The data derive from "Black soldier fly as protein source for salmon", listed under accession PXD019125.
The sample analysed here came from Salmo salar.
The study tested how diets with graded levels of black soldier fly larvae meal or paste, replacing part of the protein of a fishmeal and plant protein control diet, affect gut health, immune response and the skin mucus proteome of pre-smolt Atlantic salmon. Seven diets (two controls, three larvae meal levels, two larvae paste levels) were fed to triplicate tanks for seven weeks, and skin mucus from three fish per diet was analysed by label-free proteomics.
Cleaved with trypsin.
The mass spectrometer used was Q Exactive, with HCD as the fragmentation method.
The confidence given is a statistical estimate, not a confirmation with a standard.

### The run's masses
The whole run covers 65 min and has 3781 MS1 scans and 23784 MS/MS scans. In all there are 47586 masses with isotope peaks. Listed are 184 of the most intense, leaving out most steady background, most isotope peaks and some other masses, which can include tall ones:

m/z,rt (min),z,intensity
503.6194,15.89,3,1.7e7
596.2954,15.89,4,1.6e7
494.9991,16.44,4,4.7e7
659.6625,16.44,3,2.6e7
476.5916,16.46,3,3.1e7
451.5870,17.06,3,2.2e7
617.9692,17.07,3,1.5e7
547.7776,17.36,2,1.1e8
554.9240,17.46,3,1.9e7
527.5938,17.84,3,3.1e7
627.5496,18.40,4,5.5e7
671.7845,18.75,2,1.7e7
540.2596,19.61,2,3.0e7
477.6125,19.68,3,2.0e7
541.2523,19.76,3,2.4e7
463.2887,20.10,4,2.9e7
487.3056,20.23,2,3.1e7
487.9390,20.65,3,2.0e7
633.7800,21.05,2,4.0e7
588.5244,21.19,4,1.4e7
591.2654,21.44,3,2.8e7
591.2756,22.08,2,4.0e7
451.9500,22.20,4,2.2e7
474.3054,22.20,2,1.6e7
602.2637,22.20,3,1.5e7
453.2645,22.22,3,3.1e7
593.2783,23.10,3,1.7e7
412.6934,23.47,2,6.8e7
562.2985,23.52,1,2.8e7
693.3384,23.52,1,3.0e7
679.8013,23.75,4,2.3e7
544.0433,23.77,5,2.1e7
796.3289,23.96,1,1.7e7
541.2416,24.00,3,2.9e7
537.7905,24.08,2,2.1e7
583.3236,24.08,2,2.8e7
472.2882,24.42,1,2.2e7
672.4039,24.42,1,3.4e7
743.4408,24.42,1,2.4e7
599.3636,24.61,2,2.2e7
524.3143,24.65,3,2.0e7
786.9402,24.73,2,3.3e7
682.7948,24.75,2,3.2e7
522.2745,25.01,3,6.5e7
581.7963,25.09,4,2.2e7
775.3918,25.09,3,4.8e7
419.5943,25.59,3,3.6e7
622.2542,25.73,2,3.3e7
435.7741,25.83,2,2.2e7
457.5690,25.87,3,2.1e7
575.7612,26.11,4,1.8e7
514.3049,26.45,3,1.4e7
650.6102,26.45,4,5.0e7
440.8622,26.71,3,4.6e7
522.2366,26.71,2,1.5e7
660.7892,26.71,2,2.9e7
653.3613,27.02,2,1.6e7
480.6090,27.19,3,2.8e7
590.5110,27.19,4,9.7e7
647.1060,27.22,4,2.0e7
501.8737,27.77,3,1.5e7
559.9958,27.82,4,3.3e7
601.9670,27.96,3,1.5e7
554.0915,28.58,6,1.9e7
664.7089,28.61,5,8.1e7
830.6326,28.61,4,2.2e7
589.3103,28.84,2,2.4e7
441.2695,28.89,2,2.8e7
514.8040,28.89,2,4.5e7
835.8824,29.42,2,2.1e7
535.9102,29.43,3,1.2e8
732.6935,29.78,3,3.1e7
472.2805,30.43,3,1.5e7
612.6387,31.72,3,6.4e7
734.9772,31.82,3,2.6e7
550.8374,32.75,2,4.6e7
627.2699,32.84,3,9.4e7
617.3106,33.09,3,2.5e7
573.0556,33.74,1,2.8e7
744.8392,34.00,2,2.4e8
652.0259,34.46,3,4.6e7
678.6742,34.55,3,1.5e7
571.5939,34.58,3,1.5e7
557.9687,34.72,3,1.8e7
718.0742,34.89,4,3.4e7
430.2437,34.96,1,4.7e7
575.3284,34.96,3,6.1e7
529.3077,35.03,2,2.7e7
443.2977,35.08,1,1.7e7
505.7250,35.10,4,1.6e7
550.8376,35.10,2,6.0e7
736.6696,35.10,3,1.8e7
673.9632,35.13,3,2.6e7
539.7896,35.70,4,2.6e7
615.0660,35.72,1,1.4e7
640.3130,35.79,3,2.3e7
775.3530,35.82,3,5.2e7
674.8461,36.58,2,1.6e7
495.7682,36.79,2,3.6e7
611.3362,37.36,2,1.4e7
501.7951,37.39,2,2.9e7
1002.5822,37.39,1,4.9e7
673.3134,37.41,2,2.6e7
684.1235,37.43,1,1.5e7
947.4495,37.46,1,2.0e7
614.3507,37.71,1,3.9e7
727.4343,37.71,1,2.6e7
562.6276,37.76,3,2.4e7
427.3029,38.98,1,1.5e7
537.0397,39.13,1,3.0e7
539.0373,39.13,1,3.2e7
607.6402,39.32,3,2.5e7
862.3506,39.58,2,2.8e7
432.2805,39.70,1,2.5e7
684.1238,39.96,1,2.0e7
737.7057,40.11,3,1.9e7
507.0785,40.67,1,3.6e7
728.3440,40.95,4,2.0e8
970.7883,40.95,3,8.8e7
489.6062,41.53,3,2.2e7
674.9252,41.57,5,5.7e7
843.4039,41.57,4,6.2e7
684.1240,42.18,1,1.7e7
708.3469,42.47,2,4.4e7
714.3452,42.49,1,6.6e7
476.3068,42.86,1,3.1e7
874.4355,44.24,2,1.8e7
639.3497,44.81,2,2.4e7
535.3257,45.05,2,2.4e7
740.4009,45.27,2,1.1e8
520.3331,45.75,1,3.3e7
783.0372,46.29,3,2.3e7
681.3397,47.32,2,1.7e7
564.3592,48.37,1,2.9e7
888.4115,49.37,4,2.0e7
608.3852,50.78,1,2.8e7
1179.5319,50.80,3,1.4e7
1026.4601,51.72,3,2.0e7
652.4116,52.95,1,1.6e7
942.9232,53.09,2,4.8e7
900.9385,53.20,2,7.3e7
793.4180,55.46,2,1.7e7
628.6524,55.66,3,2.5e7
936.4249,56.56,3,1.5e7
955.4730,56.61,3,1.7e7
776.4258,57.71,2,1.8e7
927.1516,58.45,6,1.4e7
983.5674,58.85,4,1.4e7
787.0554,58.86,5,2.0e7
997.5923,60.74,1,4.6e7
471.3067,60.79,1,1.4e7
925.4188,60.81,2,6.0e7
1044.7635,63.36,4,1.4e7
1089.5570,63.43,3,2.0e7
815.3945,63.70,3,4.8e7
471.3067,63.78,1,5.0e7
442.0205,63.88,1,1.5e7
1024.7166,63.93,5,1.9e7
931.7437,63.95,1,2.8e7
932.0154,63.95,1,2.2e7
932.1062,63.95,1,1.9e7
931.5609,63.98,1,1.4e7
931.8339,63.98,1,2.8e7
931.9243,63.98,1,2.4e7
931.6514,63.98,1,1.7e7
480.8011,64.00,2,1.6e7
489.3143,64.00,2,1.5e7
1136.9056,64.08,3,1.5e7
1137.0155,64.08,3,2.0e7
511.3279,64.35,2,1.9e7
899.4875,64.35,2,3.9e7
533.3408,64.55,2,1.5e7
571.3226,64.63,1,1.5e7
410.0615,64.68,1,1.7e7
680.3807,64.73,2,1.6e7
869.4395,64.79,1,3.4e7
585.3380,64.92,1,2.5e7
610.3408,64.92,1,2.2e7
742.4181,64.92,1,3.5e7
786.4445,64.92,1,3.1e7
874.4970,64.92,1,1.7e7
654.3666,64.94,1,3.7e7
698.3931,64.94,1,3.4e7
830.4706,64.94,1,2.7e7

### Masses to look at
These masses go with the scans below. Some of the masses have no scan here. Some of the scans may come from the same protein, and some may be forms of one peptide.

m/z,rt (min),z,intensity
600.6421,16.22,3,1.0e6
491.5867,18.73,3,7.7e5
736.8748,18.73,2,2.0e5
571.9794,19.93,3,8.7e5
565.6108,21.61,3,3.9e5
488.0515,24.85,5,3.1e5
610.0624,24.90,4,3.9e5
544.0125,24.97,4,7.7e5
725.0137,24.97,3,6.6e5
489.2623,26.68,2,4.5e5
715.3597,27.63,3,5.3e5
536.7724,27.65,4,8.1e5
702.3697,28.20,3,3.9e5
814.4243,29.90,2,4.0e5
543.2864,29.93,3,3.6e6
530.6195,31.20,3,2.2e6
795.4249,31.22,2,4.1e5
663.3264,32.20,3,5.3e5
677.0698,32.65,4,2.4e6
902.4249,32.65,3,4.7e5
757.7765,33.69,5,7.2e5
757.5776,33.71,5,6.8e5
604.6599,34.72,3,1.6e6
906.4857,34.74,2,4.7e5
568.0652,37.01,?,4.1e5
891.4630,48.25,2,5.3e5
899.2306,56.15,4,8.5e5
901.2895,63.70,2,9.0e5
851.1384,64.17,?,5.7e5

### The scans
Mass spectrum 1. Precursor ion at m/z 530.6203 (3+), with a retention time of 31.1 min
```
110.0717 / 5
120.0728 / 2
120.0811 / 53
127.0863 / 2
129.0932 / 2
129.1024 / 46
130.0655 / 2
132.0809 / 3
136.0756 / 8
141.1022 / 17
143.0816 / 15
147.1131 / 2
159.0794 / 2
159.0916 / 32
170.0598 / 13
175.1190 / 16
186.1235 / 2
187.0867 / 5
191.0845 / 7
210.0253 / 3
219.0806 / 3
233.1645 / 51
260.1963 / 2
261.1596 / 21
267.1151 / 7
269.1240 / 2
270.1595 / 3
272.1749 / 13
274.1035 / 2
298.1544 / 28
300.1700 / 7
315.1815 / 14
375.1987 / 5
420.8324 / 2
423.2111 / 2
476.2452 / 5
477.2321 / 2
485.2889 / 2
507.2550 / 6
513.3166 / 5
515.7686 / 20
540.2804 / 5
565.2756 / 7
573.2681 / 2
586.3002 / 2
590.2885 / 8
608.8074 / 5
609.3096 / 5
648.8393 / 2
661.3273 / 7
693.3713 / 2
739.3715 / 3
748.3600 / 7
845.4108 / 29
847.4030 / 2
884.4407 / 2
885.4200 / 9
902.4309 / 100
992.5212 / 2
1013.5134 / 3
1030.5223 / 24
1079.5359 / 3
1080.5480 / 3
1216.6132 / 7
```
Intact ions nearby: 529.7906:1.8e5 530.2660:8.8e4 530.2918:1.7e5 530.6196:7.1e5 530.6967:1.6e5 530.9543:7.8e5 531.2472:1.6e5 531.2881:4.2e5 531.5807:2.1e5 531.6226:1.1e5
Likeliest peptide: IFIWKGPSANTAER [99%]
Protein: Macrophage-capping protein (LOC106560322, A0A1S3KJ37)
Assigned peaks:
120.0811 → immonium F
159.0916 → immonium W
175.1190 → y1
186.1235 → KG internal
233.1645 → a2
261.1596 → b2
272.1749 → IW-CO internal
300.1700 → IW internal
315.1815 → WK internal
375.1987 → y3
423.2111 → y8²⁺
476.2452 → y4
485.2889 → IWKG internal
507.2550 → y10-NH3²⁺
515.7686 → y10²⁺
573.2681 → y5-NH3
590.2885 → y5
608.8074 → y11²⁺
609.3096 → y11²⁺ isotope
661.3273 → y6
748.3600 → y7
845.4108 → y8
902.4309 → y9
1030.5223 → y10
1216.6132 → y11

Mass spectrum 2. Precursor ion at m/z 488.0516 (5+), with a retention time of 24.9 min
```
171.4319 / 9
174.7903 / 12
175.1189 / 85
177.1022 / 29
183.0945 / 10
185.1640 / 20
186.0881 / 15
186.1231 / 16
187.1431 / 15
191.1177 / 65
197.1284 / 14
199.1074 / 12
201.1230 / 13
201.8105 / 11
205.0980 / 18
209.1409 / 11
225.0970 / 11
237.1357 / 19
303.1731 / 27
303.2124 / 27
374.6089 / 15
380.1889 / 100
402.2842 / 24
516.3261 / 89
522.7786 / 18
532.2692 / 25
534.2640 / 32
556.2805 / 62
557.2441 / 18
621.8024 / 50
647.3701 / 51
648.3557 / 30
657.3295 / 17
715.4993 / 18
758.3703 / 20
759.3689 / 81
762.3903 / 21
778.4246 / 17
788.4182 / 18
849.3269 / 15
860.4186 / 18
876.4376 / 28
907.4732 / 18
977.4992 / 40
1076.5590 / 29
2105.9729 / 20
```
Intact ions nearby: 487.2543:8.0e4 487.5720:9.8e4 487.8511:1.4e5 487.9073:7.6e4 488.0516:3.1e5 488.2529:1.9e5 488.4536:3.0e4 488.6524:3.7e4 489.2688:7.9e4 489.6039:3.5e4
Likeliest peptide: YKQGGVASGFQHVVTNDMNVKR picked at isotope +1 [90%]
Protein: Macrophage-capping protein (LOC106560322, A0A1S3KJ37)
Assigned peaks:
175.1189 → y1
303.2124 → y2
402.2842 → y3
516.3261 → y4
534.2640 → b5
621.8024 → b12-H2O²⁺
647.3701 → y5
762.3903 → y6
876.4376 → y7
977.4992 → y8
1076.5590 → y9

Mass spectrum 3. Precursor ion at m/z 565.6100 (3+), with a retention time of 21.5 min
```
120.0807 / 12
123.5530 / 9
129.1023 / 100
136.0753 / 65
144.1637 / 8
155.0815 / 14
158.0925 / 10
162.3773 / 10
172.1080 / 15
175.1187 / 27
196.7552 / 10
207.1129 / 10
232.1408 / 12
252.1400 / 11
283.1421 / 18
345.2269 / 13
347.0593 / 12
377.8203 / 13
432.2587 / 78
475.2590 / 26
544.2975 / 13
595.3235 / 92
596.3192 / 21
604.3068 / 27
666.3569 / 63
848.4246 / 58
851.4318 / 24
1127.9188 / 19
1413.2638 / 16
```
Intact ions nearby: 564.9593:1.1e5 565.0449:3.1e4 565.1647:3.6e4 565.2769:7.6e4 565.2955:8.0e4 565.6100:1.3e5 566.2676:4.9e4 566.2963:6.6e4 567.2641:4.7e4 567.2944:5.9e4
Likeliest peptide: DKDQTTGPGQAYSLGR picked at isotope +1 [98%]
Protein: Macrophage-capping protein (LOC106560322, A0A1S3KJ37)
Assigned peaks:
136.0753 → immonium Y
155.0815 → GP internal
158.0925 → y1-NH3
175.1187 → y1
232.1408 → y2
283.1421 → PGQ internal
345.2269 → y3
432.2587 → y4
595.3235 → y5
604.3068 → y12²⁺
666.3569 → y6
851.4318 → y8

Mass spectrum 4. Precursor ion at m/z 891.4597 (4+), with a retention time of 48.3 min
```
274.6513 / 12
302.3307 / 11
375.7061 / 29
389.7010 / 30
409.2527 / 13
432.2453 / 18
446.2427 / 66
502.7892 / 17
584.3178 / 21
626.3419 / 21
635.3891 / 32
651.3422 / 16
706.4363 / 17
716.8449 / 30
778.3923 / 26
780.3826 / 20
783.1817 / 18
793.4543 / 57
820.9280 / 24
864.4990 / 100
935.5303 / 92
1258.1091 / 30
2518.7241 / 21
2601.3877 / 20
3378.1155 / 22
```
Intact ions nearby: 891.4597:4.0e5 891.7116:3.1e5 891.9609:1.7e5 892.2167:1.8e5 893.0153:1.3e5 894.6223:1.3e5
Likeliest peptide: LGGREQHIIYTWQGLKC(cam)TQ(deam)DELAASAFLTVR [30%] / LGGREQHIIYTWQ(deam)GLKC(cam)TQDELAASAFLTVR [30%] / LGGREQHIIYTWQGLKC(cam)TQDELAASAFLTVR picked at isotope +1 [25%]
Protein: Macrophage-capping protein (LOC106560322, A0A1S3KJ37)
Assigned peaks (first sequence):
389.7010 → b7²⁺
446.2427 → b8²⁺
502.7892 → b9²⁺
584.3178 → b10²⁺
635.3891 → y5
706.4363 → y6
778.3923 → b7
793.4543 → y7
864.4990 → y8
935.5303 → y9
1258.1091 → b21²⁺

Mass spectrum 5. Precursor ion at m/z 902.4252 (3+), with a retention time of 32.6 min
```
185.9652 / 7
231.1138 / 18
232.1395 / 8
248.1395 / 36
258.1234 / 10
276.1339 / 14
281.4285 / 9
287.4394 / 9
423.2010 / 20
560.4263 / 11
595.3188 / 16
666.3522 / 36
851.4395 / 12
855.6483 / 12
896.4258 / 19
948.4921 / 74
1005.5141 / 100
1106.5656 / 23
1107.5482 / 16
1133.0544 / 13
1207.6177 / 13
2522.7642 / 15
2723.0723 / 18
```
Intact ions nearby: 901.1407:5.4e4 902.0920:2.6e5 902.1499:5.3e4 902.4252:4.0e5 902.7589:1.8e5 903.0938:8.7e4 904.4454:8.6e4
Likeliest peptide: QFFC(cam)NWKDKDQTTGPGQAYSLGR picked at isotope +1 [90%]
Protein: Macrophage-capping protein (LOC106560322, A0A1S3KJ37)
Assigned peaks:
232.1395 → y2
248.1395 → a2
258.1234 → b2-H2O
276.1339 → b2
423.2010 → b3
595.3188 → y5
666.3522 → y6
851.4395 → y8
896.4258 → prec-NH3³⁺
948.4921 → y9
1005.5141 → y10
1106.5656 → y11
1207.6177 → y12

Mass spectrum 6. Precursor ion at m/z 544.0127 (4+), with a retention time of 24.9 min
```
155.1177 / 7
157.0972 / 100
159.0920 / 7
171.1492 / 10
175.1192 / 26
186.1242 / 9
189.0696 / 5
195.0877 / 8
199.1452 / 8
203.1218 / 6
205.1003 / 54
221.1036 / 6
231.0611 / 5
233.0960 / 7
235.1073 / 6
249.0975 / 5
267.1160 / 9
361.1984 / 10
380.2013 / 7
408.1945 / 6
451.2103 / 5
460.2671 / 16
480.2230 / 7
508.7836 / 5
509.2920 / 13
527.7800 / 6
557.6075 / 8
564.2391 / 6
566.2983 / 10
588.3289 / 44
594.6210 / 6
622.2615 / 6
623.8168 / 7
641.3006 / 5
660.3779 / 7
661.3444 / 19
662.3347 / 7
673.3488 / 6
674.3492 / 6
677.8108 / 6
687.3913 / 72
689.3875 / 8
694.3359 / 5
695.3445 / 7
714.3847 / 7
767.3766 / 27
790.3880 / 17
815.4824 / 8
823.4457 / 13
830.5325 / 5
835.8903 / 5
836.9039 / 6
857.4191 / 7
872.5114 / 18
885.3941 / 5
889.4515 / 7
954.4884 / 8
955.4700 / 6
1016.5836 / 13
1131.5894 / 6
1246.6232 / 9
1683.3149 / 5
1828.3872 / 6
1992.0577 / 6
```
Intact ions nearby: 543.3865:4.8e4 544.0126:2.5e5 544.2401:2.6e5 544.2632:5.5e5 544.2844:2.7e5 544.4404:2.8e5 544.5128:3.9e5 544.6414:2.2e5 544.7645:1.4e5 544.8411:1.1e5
Likeliest peptide: TMAAQHGMVDDGSGKVQVWR [99%]
Protein: Macrophage-capping protein (LOC106560322, A0A1S3KJ37)
Assigned peaks:
159.0920 → immonium W
175.1192 → y1
186.1242 → GK internal
189.0696 → GM internal
195.0877 → HG internal
205.1003 → a2
231.0611 → DD internal
233.0960 → b2
361.1984 → y2
460.2671 → y3
508.7836 → y9²⁺
557.6075 → y15³⁺
566.2983 → y10²⁺
588.3289 → y4
623.8168 → y11²⁺
673.3488 → y12²⁺
687.3913 → y5
767.3766 → y14²⁺
815.4824 → y6
872.5114 → y7
1131.5894 → y10
1246.6232 → y11

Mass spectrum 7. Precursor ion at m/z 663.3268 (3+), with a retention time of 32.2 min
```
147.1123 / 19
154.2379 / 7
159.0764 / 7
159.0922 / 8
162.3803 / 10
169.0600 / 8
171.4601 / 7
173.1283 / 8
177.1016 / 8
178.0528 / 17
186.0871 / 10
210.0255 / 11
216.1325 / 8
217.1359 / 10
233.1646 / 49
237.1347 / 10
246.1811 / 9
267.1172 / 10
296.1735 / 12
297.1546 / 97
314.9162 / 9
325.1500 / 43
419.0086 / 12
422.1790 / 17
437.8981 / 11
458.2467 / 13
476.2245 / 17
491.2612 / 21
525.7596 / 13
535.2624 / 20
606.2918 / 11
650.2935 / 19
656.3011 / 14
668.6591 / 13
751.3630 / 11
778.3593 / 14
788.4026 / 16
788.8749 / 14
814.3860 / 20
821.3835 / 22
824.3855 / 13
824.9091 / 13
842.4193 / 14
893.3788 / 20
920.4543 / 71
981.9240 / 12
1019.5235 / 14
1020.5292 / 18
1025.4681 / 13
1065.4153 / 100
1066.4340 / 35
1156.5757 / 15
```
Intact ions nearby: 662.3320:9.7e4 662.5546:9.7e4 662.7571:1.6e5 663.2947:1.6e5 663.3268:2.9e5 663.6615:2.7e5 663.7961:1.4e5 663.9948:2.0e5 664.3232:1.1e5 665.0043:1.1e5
Likeliest peptide: QGGVASGFQHVVTNDMNVK [99%]
Protein: Macrophage-capping protein (LOC106560322, A0A1S3KJ37)
Assigned peaks:
147.1123 → y1
169.0600 → b2-NH3
186.0871 → b2
246.1811 → y2
325.1500 → b4-NH3
476.2245 → b10-H2O²⁺
491.2612 → y4
525.7596 → b11-H2O²⁺
606.2918 → y5
814.3860 → b9-H2O
821.3835 → y7
920.4543 → y8
1019.5235 → y9
1156.5757 → y10

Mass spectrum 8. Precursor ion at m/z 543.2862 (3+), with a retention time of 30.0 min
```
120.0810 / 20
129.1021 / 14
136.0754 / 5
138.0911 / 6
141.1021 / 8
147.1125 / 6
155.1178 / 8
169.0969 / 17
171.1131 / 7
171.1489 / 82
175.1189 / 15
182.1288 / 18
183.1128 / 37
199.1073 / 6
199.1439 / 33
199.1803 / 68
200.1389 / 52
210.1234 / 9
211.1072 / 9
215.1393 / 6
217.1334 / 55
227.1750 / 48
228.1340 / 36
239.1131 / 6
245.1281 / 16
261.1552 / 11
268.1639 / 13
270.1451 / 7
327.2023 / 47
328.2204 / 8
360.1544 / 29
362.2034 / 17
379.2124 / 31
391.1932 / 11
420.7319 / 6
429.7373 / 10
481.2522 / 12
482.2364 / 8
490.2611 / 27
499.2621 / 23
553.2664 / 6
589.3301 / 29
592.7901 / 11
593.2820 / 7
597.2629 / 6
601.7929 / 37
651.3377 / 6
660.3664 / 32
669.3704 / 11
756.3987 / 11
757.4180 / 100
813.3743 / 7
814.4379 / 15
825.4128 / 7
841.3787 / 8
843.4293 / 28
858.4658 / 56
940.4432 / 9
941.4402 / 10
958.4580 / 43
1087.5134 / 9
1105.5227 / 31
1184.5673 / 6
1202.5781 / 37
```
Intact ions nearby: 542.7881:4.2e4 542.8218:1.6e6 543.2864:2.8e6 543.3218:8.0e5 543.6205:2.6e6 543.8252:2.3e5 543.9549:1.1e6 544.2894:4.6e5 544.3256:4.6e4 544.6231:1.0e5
Likeliest peptide: VVQVPFDSSGLHTNK [99%]
Protein: Macrophage-capping protein (LOC106560322, A0A1S3KJ37)
Assigned peaks:
120.0810 → immonium F
129.1021 → y1-H2O
147.1125 → y1
171.1489 → a2
199.1439 → b2
261.1552 → y2
327.2023 → b3
360.1544 → PFD internal
362.2034 → y3
481.2522 → y4-H2O
482.2364 → y4-NH3
499.2621 → y4
553.2664 → y10²⁺
592.7901 → y11-H2O²⁺
593.2820 → y11-NH3²⁺
601.7929 → y11²⁺
669.3704 → y6
756.3987 → y7
825.4128 → y8-H2O
843.4293 → y8
940.4432 → y9-H2O
941.4402 → y9-H2O isotope
958.4580 → y9
1087.5134 → y10-H2O
1105.5227 → y10
1184.5673 → y11-H2O
1202.5781 → y11
Likely also present: LITPAVVSER (2+), giving y1 175.1189, b2 227.1750, b3 328.2204, y3 391.1932, y4 490.2611, y5 589.3301, y6 660.3664, y7 757.4180, y8 858.4658

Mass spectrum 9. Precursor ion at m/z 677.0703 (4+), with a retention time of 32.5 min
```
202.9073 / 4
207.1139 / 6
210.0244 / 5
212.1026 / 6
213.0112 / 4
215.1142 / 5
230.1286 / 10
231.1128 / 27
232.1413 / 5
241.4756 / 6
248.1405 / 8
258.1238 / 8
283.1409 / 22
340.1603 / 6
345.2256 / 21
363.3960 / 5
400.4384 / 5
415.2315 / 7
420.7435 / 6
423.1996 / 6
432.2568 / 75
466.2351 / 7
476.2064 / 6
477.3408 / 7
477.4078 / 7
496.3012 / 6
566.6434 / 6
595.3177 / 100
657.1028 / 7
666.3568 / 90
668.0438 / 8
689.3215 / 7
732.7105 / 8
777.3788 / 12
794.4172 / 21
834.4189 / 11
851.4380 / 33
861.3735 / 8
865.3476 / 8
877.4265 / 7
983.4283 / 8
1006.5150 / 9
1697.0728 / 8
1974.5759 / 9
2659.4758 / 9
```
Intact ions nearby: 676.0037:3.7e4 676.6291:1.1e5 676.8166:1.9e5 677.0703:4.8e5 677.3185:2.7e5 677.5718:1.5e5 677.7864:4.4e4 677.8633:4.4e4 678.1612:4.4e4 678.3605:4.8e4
Likeliest peptide: QFFC(cam)NWKDKDQTTGPGQAYSLGR picked at isotope +1 [90%]
Protein: Macrophage-capping protein (LOC106560322, A0A1S3KJ37)
Assigned peaks:
212.1026 → GPG internal
215.1142 → y2-NH3
232.1413 → y2
248.1405 → a2
258.1238 → b2-H2O
283.1409 → PGQ internal
340.1603 → GPGQ internal
345.2256 → y3
415.2315 → y4-NH3
423.1996 → b3
432.2568 → y4
466.2351 → y9-NH3²⁺
595.3177 → y5
666.3568 → y6
794.4172 → y7
834.4189 → y8-NH3
851.4380 → y8
865.3476 → b6-H2O

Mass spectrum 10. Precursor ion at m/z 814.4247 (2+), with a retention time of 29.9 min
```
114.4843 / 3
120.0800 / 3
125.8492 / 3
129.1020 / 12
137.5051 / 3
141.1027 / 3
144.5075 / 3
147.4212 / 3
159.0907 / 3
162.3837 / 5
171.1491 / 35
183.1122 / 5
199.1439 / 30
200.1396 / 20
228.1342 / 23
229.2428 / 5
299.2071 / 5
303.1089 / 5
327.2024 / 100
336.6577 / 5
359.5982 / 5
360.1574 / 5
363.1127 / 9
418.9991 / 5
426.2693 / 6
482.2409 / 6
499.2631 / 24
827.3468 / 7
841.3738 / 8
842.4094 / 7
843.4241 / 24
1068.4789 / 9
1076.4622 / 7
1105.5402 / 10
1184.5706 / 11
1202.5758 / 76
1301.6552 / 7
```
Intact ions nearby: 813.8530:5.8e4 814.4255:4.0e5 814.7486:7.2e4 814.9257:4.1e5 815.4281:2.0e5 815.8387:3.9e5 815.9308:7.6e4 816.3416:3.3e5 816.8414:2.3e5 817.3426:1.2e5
The same neutral mass as scan 8, in a different charge state and at about the same time. Shared peaks include that scan's b2, b3, y4, y8, y10 and y11.
Likeliest peptide: VVQVPFDSSGLHTNK [90%]
Protein: Macrophage-capping protein (LOC106560322, A0A1S3KJ37)
Assigned peaks:
120.0800 → immonium F
129.1020 → y1-H2O
171.1491 → a2
199.1439 → b2
200.1396 → VQ-CO internal
228.1342 → VQ internal
299.2071 → a3
327.2024 → b3
360.1574 → PFD internal
426.2693 → b4
482.2409 → y4-NH3
499.2631 → y4
843.4241 → y8
1105.5402 → y10
1184.5706 → y11-H2O
1202.5758 → y11
1301.6552 → y12

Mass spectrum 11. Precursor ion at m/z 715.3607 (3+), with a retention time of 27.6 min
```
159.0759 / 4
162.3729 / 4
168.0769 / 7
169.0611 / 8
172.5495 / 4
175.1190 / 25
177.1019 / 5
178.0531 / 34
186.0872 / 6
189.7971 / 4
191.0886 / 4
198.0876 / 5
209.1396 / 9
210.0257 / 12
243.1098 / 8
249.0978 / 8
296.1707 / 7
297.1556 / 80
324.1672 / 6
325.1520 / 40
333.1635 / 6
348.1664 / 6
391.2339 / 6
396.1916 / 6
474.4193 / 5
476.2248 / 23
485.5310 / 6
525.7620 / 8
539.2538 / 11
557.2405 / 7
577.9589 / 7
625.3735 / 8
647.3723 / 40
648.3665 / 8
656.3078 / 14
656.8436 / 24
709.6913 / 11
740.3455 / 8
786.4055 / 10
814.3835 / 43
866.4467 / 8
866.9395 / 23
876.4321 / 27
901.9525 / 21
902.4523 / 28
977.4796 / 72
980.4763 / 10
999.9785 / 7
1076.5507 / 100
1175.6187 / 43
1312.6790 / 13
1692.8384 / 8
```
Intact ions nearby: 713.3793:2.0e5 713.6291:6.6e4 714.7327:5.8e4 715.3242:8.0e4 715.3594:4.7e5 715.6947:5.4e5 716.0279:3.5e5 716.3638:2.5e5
Relative to scan 7, the neutral mass is about 156.10 Da heavier. Recurring here: scan 7's b2. Moved by the same mass: scan 7's y4 to 647.3723 (y5 here), y7 to 977.4796 (y8 here), y8 to 1076.5507 (y9 here), y9 to 1175.6187 (y10 here), y10 to 1312.6790 (y11 here).
Likeliest peptide: QGGVASGFQHVVTNDMNVKR [99%]
Protein: Macrophage-capping protein (LOC106560322, A0A1S3KJ37)
Assigned peaks:
159.0759 → AS internal
168.0769 → b2-H2O
169.0611 → b2-NH3
175.1190 → y1
186.0872 → b2
243.1098 → b3
324.1672 → b4-H2O
325.1520 → b4-NH3
396.1916 → b5-NH3
476.2248 → b10-H2O²⁺
525.7620 → b11-H2O²⁺
539.2538 → b7-H2O
647.3723 → y5
656.8436 → y11²⁺
709.6913 → prec-NH3³⁺
740.3455 → b15-H2O²⁺
814.3835 → b9-H2O
876.4321 → y7
901.9525 → y16²⁺
902.4523 → y16²⁺ isotope
977.4796 → y8
1076.5507 → y9
1175.6187 → y10
1312.6790 → y11

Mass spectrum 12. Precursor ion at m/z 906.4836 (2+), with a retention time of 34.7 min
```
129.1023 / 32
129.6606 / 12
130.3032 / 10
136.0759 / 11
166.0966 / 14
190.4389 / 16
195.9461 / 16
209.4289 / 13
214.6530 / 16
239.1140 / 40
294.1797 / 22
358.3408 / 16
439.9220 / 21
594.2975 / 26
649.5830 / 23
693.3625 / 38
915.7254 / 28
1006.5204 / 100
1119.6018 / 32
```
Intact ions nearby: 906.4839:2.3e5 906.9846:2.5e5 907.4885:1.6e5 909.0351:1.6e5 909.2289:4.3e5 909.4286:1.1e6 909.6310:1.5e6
Likeliest peptide: HTQVQVLPGGGETTLFK [90%]
Protein: Macrophage-capping protein (LOC106560322, A0A1S3KJ37)
Assigned peaks:
129.1023 → y1-H2O
239.1140 → b2
294.1797 → y2
594.2975 → b5
693.3625 → b6
1006.5204 → y10
1119.6018 → y11

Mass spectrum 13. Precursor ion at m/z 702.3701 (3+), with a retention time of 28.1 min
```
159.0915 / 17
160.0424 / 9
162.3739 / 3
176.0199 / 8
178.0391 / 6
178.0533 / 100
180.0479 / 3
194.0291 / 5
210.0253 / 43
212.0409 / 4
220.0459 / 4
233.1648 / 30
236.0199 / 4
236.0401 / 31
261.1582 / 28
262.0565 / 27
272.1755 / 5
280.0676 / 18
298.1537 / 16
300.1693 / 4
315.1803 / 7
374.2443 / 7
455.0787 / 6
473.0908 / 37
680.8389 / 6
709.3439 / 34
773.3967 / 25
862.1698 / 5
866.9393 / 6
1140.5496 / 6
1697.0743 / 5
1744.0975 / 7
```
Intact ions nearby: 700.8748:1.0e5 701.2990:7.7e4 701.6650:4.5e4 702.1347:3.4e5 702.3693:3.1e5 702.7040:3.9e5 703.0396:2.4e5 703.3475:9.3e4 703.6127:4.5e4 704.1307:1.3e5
Compared with scan 1, this peptide measures about 515.25 Da heavier. The peaks in common include that scan's b2. Shifted by that mass, divided by the ion's charge: scan 1's y8²⁺ to 680.8389 (y13²⁺ here), y10²⁺ to 773.3967 (y15²⁺ here).
Likeliest peptide: IFIWKGPSANTAERNAAMK [90%]
Protein: Macrophage-capping protein (LOC106560322, A0A1S3KJ37)
Assigned peaks:
159.0915 → immonium W
233.1648 → a2
261.1582 → b2
374.2443 → b3
680.8389 → y13²⁺
709.3439 → y14²⁺
773.3967 → y15²⁺

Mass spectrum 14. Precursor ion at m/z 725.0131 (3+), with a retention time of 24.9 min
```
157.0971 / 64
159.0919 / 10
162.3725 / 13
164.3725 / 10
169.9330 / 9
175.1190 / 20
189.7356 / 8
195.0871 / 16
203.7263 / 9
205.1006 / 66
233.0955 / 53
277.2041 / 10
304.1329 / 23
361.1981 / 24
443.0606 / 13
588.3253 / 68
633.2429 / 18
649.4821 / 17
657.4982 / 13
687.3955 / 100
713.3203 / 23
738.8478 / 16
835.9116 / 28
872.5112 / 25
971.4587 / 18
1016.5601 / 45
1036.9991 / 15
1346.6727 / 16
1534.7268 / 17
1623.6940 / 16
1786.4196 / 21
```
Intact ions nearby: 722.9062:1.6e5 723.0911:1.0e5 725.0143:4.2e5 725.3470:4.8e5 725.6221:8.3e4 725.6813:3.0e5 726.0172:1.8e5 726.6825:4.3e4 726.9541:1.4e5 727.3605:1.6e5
The same neutral mass as scan 6, in a different charge state and at about the same time. The peaks in common include scan 6's b2, y1, y2, y4, y5 and y7.
Likeliest peptide: TMAAQHGMVDDGSGKVQVWR [90%]
Protein: Macrophage-capping protein (LOC106560322, A0A1S3KJ37)
Assigned peaks:
159.0919 → immonium W
175.1190 → y1
195.0871 → HG internal
205.1006 → a2
233.0955 → b2
304.1329 → b3
361.1981 → y2
588.3253 → y4
687.3955 → y5
835.9116 → y15²⁺
872.5112 → y7
1016.5601 → y9

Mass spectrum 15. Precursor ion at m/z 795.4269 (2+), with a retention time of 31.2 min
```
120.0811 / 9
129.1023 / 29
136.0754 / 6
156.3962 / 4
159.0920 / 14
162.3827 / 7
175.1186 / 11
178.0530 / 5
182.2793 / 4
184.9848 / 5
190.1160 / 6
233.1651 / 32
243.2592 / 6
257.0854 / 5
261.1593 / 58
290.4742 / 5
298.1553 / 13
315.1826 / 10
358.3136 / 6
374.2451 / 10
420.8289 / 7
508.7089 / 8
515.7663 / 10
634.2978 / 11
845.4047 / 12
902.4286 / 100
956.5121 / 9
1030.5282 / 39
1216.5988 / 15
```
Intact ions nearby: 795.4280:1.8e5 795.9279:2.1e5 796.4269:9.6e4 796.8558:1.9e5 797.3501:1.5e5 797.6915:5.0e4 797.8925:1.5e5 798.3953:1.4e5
The same neutral mass as scan 1, in a different charge state and at about the same time. Recurring here: that scan's b2, y1, y8, y9, y10, y10²⁺ and y11.
Likeliest peptide: IFIWKGPSANTAER [90%]
Protein: Macrophage-capping protein (LOC106560322, A0A1S3KJ37)
Assigned peaks:
120.0811 → immonium F
159.0920 → immonium W
175.1186 → y1
233.1651 → a2
261.1593 → b2
315.1826 → WK internal
374.2451 → b3
515.7663 → y10²⁺
845.4047 → y8
902.4286 → y9
1030.5282 → y10
1216.5988 → y11

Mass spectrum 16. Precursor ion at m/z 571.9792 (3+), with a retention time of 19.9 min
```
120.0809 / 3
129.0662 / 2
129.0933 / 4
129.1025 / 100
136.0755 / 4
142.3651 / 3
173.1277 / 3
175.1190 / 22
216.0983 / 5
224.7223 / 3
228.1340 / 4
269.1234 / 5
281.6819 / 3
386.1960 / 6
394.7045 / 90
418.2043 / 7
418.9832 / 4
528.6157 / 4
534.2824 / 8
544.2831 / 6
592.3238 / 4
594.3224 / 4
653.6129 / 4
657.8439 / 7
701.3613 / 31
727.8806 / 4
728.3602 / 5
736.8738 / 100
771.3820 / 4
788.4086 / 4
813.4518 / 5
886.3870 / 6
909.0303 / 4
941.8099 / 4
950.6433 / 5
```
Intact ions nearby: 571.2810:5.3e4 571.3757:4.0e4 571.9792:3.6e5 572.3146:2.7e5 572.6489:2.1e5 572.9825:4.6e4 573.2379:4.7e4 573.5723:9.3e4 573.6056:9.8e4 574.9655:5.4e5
Likeliest peptide: LKASQVAIDVRDNER [99%]
Protein: Macrophage-capping protein (LOC106560322, A0A1S3KJ37)
Assigned peaks:
175.1190 → y1
216.0983 → SQ internal
228.1340 → QV internal
386.1960 → y6-NH3²⁺
394.7045 → y6²⁺
418.2043 → y3
534.2824 → y14³⁺
544.2831 → y9²⁺
657.8439 → y11²⁺
701.3613 → y12²⁺
727.8806 → y13-H2O²⁺
728.3602 → y13-NH3²⁺
736.8738 → y13²⁺
771.3820 → y6-NH3
788.4086 → y6
886.3870 → y7-NH3

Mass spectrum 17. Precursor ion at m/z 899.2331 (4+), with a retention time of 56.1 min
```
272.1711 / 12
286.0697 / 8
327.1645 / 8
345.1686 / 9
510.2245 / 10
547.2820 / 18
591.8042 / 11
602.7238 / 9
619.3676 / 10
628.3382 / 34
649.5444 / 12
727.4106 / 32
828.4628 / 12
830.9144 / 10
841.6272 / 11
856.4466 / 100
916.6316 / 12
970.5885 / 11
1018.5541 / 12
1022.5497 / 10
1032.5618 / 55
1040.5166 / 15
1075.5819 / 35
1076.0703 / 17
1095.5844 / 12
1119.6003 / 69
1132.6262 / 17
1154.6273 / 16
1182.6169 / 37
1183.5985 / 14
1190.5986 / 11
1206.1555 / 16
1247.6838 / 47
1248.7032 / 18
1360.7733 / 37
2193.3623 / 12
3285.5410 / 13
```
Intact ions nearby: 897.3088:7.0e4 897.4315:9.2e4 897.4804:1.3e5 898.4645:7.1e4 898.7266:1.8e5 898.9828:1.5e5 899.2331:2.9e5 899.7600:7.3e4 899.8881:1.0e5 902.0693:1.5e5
Likeliest peptide: ATRAVEVEPSAAFLNTNDVFVLKSPNTVFLWR picked at isotope +2 [75%] / ATRAVEVEPSAAFLN(deam)TNDVFVLKSPNTVFLWR picked at isotope +1 [15%]
Protein: Macrophage-capping protein (LOC106560322, A0A1S3KJ37)
Assigned peaks (first sequence):
327.1645 → PSAA internal
547.2820 → b11-H2O²⁺
591.8042 → b12²⁺
628.3382 → b6
727.4106 → b7
828.4628 → a8
856.4466 → b8
1018.5541 → y17²⁺
1032.5618 → y8
1040.5166 → b10
1075.5819 → y18²⁺
1119.6003 → y9
1182.6169 → b12
1247.6838 → y10
1360.7733 → y11

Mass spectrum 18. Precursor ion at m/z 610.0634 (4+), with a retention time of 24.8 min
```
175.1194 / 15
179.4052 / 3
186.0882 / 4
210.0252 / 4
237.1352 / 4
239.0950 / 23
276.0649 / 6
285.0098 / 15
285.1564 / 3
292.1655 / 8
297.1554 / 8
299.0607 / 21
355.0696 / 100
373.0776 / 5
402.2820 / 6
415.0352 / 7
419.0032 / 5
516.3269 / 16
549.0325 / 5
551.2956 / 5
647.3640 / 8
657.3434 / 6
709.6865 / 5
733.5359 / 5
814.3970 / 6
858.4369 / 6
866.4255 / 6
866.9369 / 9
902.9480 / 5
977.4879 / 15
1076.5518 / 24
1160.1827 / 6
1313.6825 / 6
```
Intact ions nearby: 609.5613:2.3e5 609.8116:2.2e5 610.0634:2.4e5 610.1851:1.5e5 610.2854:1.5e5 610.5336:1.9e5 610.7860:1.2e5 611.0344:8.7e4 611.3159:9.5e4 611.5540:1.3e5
Likeliest peptide: YKQGGVASGFQHVVTNDMNVKR picked at isotope +2 [90%]
Protein: Macrophage-capping protein (LOC106560322, A0A1S3KJ37)
Assigned peaks:
175.1194 → y1
285.1564 → GGVA internal
292.1655 → b2
402.2820 → y3
516.3269 → y4
647.3640 → y5
814.3970 → y14-NH3²⁺
858.4369 → y7-H2O
866.4255 → y15²⁺
977.4879 → y8
1076.5518 → y9

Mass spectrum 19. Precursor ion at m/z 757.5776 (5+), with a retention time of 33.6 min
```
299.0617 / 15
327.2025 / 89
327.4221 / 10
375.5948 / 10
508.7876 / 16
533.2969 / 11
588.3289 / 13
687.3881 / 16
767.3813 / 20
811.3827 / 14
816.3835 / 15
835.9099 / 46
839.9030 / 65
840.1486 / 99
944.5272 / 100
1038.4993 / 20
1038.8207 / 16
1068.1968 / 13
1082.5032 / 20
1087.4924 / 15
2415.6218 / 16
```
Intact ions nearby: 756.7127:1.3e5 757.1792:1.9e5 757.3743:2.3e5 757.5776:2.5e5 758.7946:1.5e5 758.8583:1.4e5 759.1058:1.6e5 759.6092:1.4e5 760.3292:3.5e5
Likeliest peptide: VVQVPFDSSGLHTNKTMAAQHGMVDDGSGKVQVWR picked at isotope +2 [60%]
Protein: Macrophage-capping protein (LOC106560322, A0A1S3KJ37), if the peptide is right
Assigned peaks:
327.2025 → b3
508.7876 → y9²⁺
588.3289 → y4
687.3881 → y5
767.3813 → y14²⁺
835.9099 → y15²⁺

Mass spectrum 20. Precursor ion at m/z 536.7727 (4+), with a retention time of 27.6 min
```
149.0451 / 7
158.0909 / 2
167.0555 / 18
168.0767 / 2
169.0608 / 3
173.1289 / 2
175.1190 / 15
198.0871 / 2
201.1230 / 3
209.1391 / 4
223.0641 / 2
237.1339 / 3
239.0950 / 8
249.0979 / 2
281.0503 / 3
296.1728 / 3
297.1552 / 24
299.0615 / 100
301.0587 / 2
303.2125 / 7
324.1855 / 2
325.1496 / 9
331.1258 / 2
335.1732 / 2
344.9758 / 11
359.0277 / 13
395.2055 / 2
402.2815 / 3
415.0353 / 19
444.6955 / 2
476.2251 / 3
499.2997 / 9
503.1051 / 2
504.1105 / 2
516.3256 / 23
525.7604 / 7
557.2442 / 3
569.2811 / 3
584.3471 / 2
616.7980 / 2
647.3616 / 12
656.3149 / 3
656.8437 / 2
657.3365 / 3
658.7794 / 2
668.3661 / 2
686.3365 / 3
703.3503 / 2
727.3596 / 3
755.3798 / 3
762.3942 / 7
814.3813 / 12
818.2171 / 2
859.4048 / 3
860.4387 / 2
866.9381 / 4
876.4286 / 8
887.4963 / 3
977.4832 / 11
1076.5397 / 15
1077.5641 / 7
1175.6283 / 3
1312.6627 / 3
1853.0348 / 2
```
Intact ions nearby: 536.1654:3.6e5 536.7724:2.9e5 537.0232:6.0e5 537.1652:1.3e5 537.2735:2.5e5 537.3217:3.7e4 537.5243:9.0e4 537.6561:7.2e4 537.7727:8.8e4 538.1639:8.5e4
The same neutral mass as scan 11, in a different charge state and at about the same time. Recurring here: that scan's y1, y5, y7, y8, y9, y10, y11 and y11²⁺.
Likeliest peptide: QGGVASGFQHVVTNDMNVKR [99%]
Protein: Macrophage-capping protein (LOC106560322, A0A1S3KJ37)
Assigned peaks:
158.0909 → a2
168.0767 → b2-H2O
169.0608 → b2-NH3
175.1190 → y1
303.2125 → y2
324.1855 → y5²⁺
325.1496 → b4-NH3
331.1258 → TND internal
395.2055 → b5-H2O
402.2815 → y3
476.2251 → b10-H2O²⁺
499.2997 → y4-NH3
516.3256 → y4
525.7604 → b11-H2O²⁺
647.3616 → y5
656.8437 → y11²⁺
686.3365 → b8-H2O
762.3942 → y6
814.3813 → b9-H2O
859.4048 → y7-NH3
876.4286 → y7
977.4832 → y8
1076.5397 → y9
1175.6283 → y10
1312.6627 → y11

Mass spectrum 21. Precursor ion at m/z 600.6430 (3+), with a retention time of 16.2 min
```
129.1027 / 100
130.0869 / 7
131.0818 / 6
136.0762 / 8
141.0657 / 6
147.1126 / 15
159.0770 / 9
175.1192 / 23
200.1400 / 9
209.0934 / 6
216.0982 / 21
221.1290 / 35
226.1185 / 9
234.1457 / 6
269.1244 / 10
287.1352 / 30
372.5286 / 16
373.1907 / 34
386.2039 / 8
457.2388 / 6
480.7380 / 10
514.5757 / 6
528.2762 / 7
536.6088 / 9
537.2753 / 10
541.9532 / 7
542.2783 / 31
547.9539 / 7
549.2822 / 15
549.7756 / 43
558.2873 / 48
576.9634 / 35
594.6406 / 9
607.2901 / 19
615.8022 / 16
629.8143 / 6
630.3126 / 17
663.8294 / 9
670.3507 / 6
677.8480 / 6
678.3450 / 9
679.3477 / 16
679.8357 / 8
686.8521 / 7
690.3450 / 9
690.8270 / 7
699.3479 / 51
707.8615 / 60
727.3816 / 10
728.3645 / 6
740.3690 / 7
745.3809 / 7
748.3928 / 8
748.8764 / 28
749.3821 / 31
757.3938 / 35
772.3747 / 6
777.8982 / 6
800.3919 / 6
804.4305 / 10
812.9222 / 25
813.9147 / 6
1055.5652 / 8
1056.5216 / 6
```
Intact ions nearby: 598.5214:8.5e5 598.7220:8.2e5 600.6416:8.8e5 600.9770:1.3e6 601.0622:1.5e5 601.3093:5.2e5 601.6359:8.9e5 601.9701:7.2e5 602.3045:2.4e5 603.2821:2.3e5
Likeliest peptide: ASQVAIDVRDNERNGR [99%]
Protein: Macrophage-capping protein (LOC106560322, A0A1S3KJ37)
Assigned peaks:
131.0818 → a2
141.0657 → b2-H2O
159.0770 → b2
175.1192 → y1
216.0982 → SQ internal
269.1244 → b3-H2O
287.1352 → b3
373.1907 → y6²⁺
386.2039 → b4
457.2388 → b5
528.2762 → b10²⁺
547.9539 → y14³⁺
549.2822 → y9-H2O²⁺
549.7756 → y9-NH3²⁺
558.2873 → y9²⁺
576.9634 → y15³⁺
594.6406 → prec-H2O³⁺
607.2901 → y10-NH3²⁺
615.8022 → y10²⁺
663.8294 → y11-NH3²⁺
699.3479 → y12-NH3²⁺
707.8615 → y12²⁺
745.3809 → y6
748.3928 → y13-H2O²⁺
748.8764 → y13-NH3²⁺
749.3821 → y13-NH3²⁺ isotope
757.3938 → y13²⁺
812.9222 → y14-NH3²⁺
1055.5652 → b10

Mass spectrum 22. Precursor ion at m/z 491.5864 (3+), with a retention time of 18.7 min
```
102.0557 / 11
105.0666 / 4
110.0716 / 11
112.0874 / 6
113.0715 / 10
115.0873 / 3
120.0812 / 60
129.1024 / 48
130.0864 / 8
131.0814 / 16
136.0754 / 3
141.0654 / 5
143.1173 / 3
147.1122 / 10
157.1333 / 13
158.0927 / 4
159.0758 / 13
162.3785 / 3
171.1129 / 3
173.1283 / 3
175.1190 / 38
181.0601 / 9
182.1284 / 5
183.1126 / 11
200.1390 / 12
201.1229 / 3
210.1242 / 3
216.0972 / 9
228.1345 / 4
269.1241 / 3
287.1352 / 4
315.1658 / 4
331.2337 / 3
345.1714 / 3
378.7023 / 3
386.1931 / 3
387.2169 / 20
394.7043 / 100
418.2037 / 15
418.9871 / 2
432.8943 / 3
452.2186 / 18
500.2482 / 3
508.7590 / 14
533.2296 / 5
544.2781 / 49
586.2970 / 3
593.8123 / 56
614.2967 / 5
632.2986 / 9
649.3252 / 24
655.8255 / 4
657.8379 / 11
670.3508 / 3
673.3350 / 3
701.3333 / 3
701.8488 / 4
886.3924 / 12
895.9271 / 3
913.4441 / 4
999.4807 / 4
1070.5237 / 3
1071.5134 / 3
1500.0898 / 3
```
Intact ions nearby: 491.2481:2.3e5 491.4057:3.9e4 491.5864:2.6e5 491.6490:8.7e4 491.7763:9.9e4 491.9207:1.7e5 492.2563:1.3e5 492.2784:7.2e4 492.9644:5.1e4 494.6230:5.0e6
Compared with scan 16, the neutral mass is about 241.18 Da lighter. Shared peaks include that scan's y1, y3, y6²⁺, y9²⁺ and y11²⁺.
Likeliest peptide: ASQVAIDVRDNER [99%]
Protein: Macrophage-capping protein (LOC106560322, A0A1S3KJ37)
Assigned peaks:
102.0557 → immonium E
112.0874 → immonium R-NH3
131.0814 → a2
141.0654 → b2-H2O
143.1173 → VA-CO internal
158.0927 → y1-NH3
159.0758 → b2
171.1129 → VA internal
175.1190 → y1
200.1390 → QV-CO internal
216.0972 → SQ internal
228.1345 → QV internal
269.1241 → b3-H2O
287.1352 → b3
315.1658 → SQV internal
345.1714 → y5²⁺
386.1931 → y6-NH3²⁺
394.7043 → y6²⁺
418.2037 → y3
452.2186 → y7²⁺
500.2482 → y8-NH3²⁺
508.7590 → y8²⁺
533.2296 → y4
544.2781 → y9²⁺
593.8123 → y10²⁺
649.3252 → y11-NH3²⁺
657.8379 → y11²⁺
886.3924 → y7-NH3
999.4807 → y8-NH3
1070.5237 → y9-NH3

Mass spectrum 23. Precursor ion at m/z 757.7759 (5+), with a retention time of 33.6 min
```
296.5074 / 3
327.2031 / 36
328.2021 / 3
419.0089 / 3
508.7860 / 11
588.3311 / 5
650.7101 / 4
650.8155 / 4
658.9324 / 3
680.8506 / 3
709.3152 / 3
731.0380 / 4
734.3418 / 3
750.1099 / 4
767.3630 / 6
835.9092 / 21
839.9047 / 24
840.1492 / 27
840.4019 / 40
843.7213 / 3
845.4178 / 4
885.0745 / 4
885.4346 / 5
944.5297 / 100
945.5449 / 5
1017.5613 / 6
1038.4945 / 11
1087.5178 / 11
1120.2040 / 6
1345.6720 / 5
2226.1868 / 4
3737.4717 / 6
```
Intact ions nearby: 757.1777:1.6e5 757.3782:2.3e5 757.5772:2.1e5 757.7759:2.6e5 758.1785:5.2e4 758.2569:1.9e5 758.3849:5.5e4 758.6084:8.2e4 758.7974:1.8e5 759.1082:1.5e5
Likeliest peptide: VVQVPFDSSGLHTNKTMAAQ(deam)HGMVDDGSGKVQVWR picked at isotope +2 [40%] / VVQVPFDSSGLHTNKTMAAQHGMVDDGSGKVQVWR picked at isotope +3 [30%] / VVQVPFDSSGLHTN(deam)KTMAAQHGMVDDGSGKVQVWR picked at isotope +2 [20%]
Protein: Macrophage-capping protein (LOC106560322, A0A1S3KJ37)
Assigned peaks (first sequence):
327.2031 → b3
508.7860 → y9²⁺
588.3311 → y4
767.3630 → y14²⁺
835.9092 → y15²⁺
885.4346 → y24³⁺
1038.4945 → y29³⁺
1087.5178 → y20²⁺
1345.6720 → y12

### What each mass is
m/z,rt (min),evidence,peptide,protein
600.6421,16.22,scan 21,ASQVAIDVRDNERNGR,Macrophage-capping protein (A0A1S3KJ37)
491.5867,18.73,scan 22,ASQVAIDVRDNER,Macrophage-capping protein (A0A1S3KJ37)
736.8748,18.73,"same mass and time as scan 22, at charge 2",ASQVAIDVRDNER,Macrophage-capping protein (A0A1S3KJ37)
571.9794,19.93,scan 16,LKASQVAIDVRDNER,Macrophage-capping protein (A0A1S3KJ37)
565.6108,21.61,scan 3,DKDQTTGPGQAYSLGR picked at isotope +1,Macrophage-capping protein (A0A1S3KJ37)
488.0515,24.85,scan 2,YKQGGVASGFQHVVTNDMNVKR picked at isotope +1,Macrophage-capping protein (A0A1S3KJ37)
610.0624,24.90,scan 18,YKQGGVASGFQHVVTNDMNVKR picked at isotope +2,Macrophage-capping protein (A0A1S3KJ37)
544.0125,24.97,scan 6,TMAAQHGMVDDGSGKVQVWR,Macrophage-capping protein (A0A1S3KJ37)
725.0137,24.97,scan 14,TMAAQHGMVDDGSGKVQVWR,Macrophage-capping protein (A0A1S3KJ37)
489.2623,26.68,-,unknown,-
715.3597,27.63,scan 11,QGGVASGFQHVVTNDMNVKR,Macrophage-capping protein (A0A1S3KJ37)
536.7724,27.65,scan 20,QGGVASGFQHVVTNDMNVKR,Macrophage-capping protein (A0A1S3KJ37)
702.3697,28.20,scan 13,IFIWKGPSANTAERNAAMK,Macrophage-capping protein (A0A1S3KJ37)
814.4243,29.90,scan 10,VVQVPFDSSGLHTNK,Macrophage-capping protein (A0A1S3KJ37)
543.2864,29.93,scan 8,VVQVPFDSSGLHTNK,Macrophage-capping protein (A0A1S3KJ37)
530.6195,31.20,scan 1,IFIWKGPSANTAER,Macrophage-capping protein (A0A1S3KJ37)
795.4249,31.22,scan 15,IFIWKGPSANTAER,Macrophage-capping protein (A0A1S3KJ37)
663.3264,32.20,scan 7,QGGVASGFQHVVTNDMNVK,Macrophage-capping protein (A0A1S3KJ37)
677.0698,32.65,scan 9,QFFC(cam)NWKDKDQTTGPGQAYSLGR picked at isotope +1,Macrophage-capping protein (A0A1S3KJ37)
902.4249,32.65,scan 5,QFFC(cam)NWKDKDQTTGPGQAYSLGR picked at isotope +1,Macrophage-capping protein (A0A1S3KJ37)
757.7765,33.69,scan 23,VVQVPFDSSGLHTNKTMAAQ(deam)HGMVDDGSGKVQVWR picked at isotope +2 (uncertain),Macrophage-capping protein (A0A1S3KJ37)
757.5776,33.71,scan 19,VVQVPFDSSGLHTNKTMAAQHGMVDDGSGKVQVWR picked at isotope +2 (uncertain),"Macrophage-capping protein (A0A1S3KJ37), if the peptide is right"
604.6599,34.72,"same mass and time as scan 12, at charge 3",HTQVQVLPGGGETTLFK,Macrophage-capping protein (A0A1S3KJ37)
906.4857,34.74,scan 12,HTQVQVLPGGGETTLFK,Macrophage-capping protein (A0A1S3KJ37)
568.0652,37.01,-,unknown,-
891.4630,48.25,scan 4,LGGREQHIIYTWQGLKC(cam)TQ(deam)DELAASAFLTVR (uncertain),Macrophage-capping protein (A0A1S3KJ37)
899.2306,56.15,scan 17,ATRAVEVEPSAAFLNTNDVFVLKSPNTVFLWR picked at isotope +2 (uncertain),Macrophage-capping protein (A0A1S3KJ37)
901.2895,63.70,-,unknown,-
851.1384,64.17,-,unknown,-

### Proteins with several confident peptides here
- Scans 1, 2, 3, 4, 5, 6, 7, 8, 9, 10, 11, 12, 13, 14, 15, 16, 17, 18, 20, 21, 22 and 23: 16 peptides of Macrophage-capping protein (LOC106560322, A0A1S3KJ37). These scans cover residues 111-132, 182-199, 286-304, 318-357, 361-395, 426-456 and 519-550 of its 721 residues. Scan 19 may belong here too.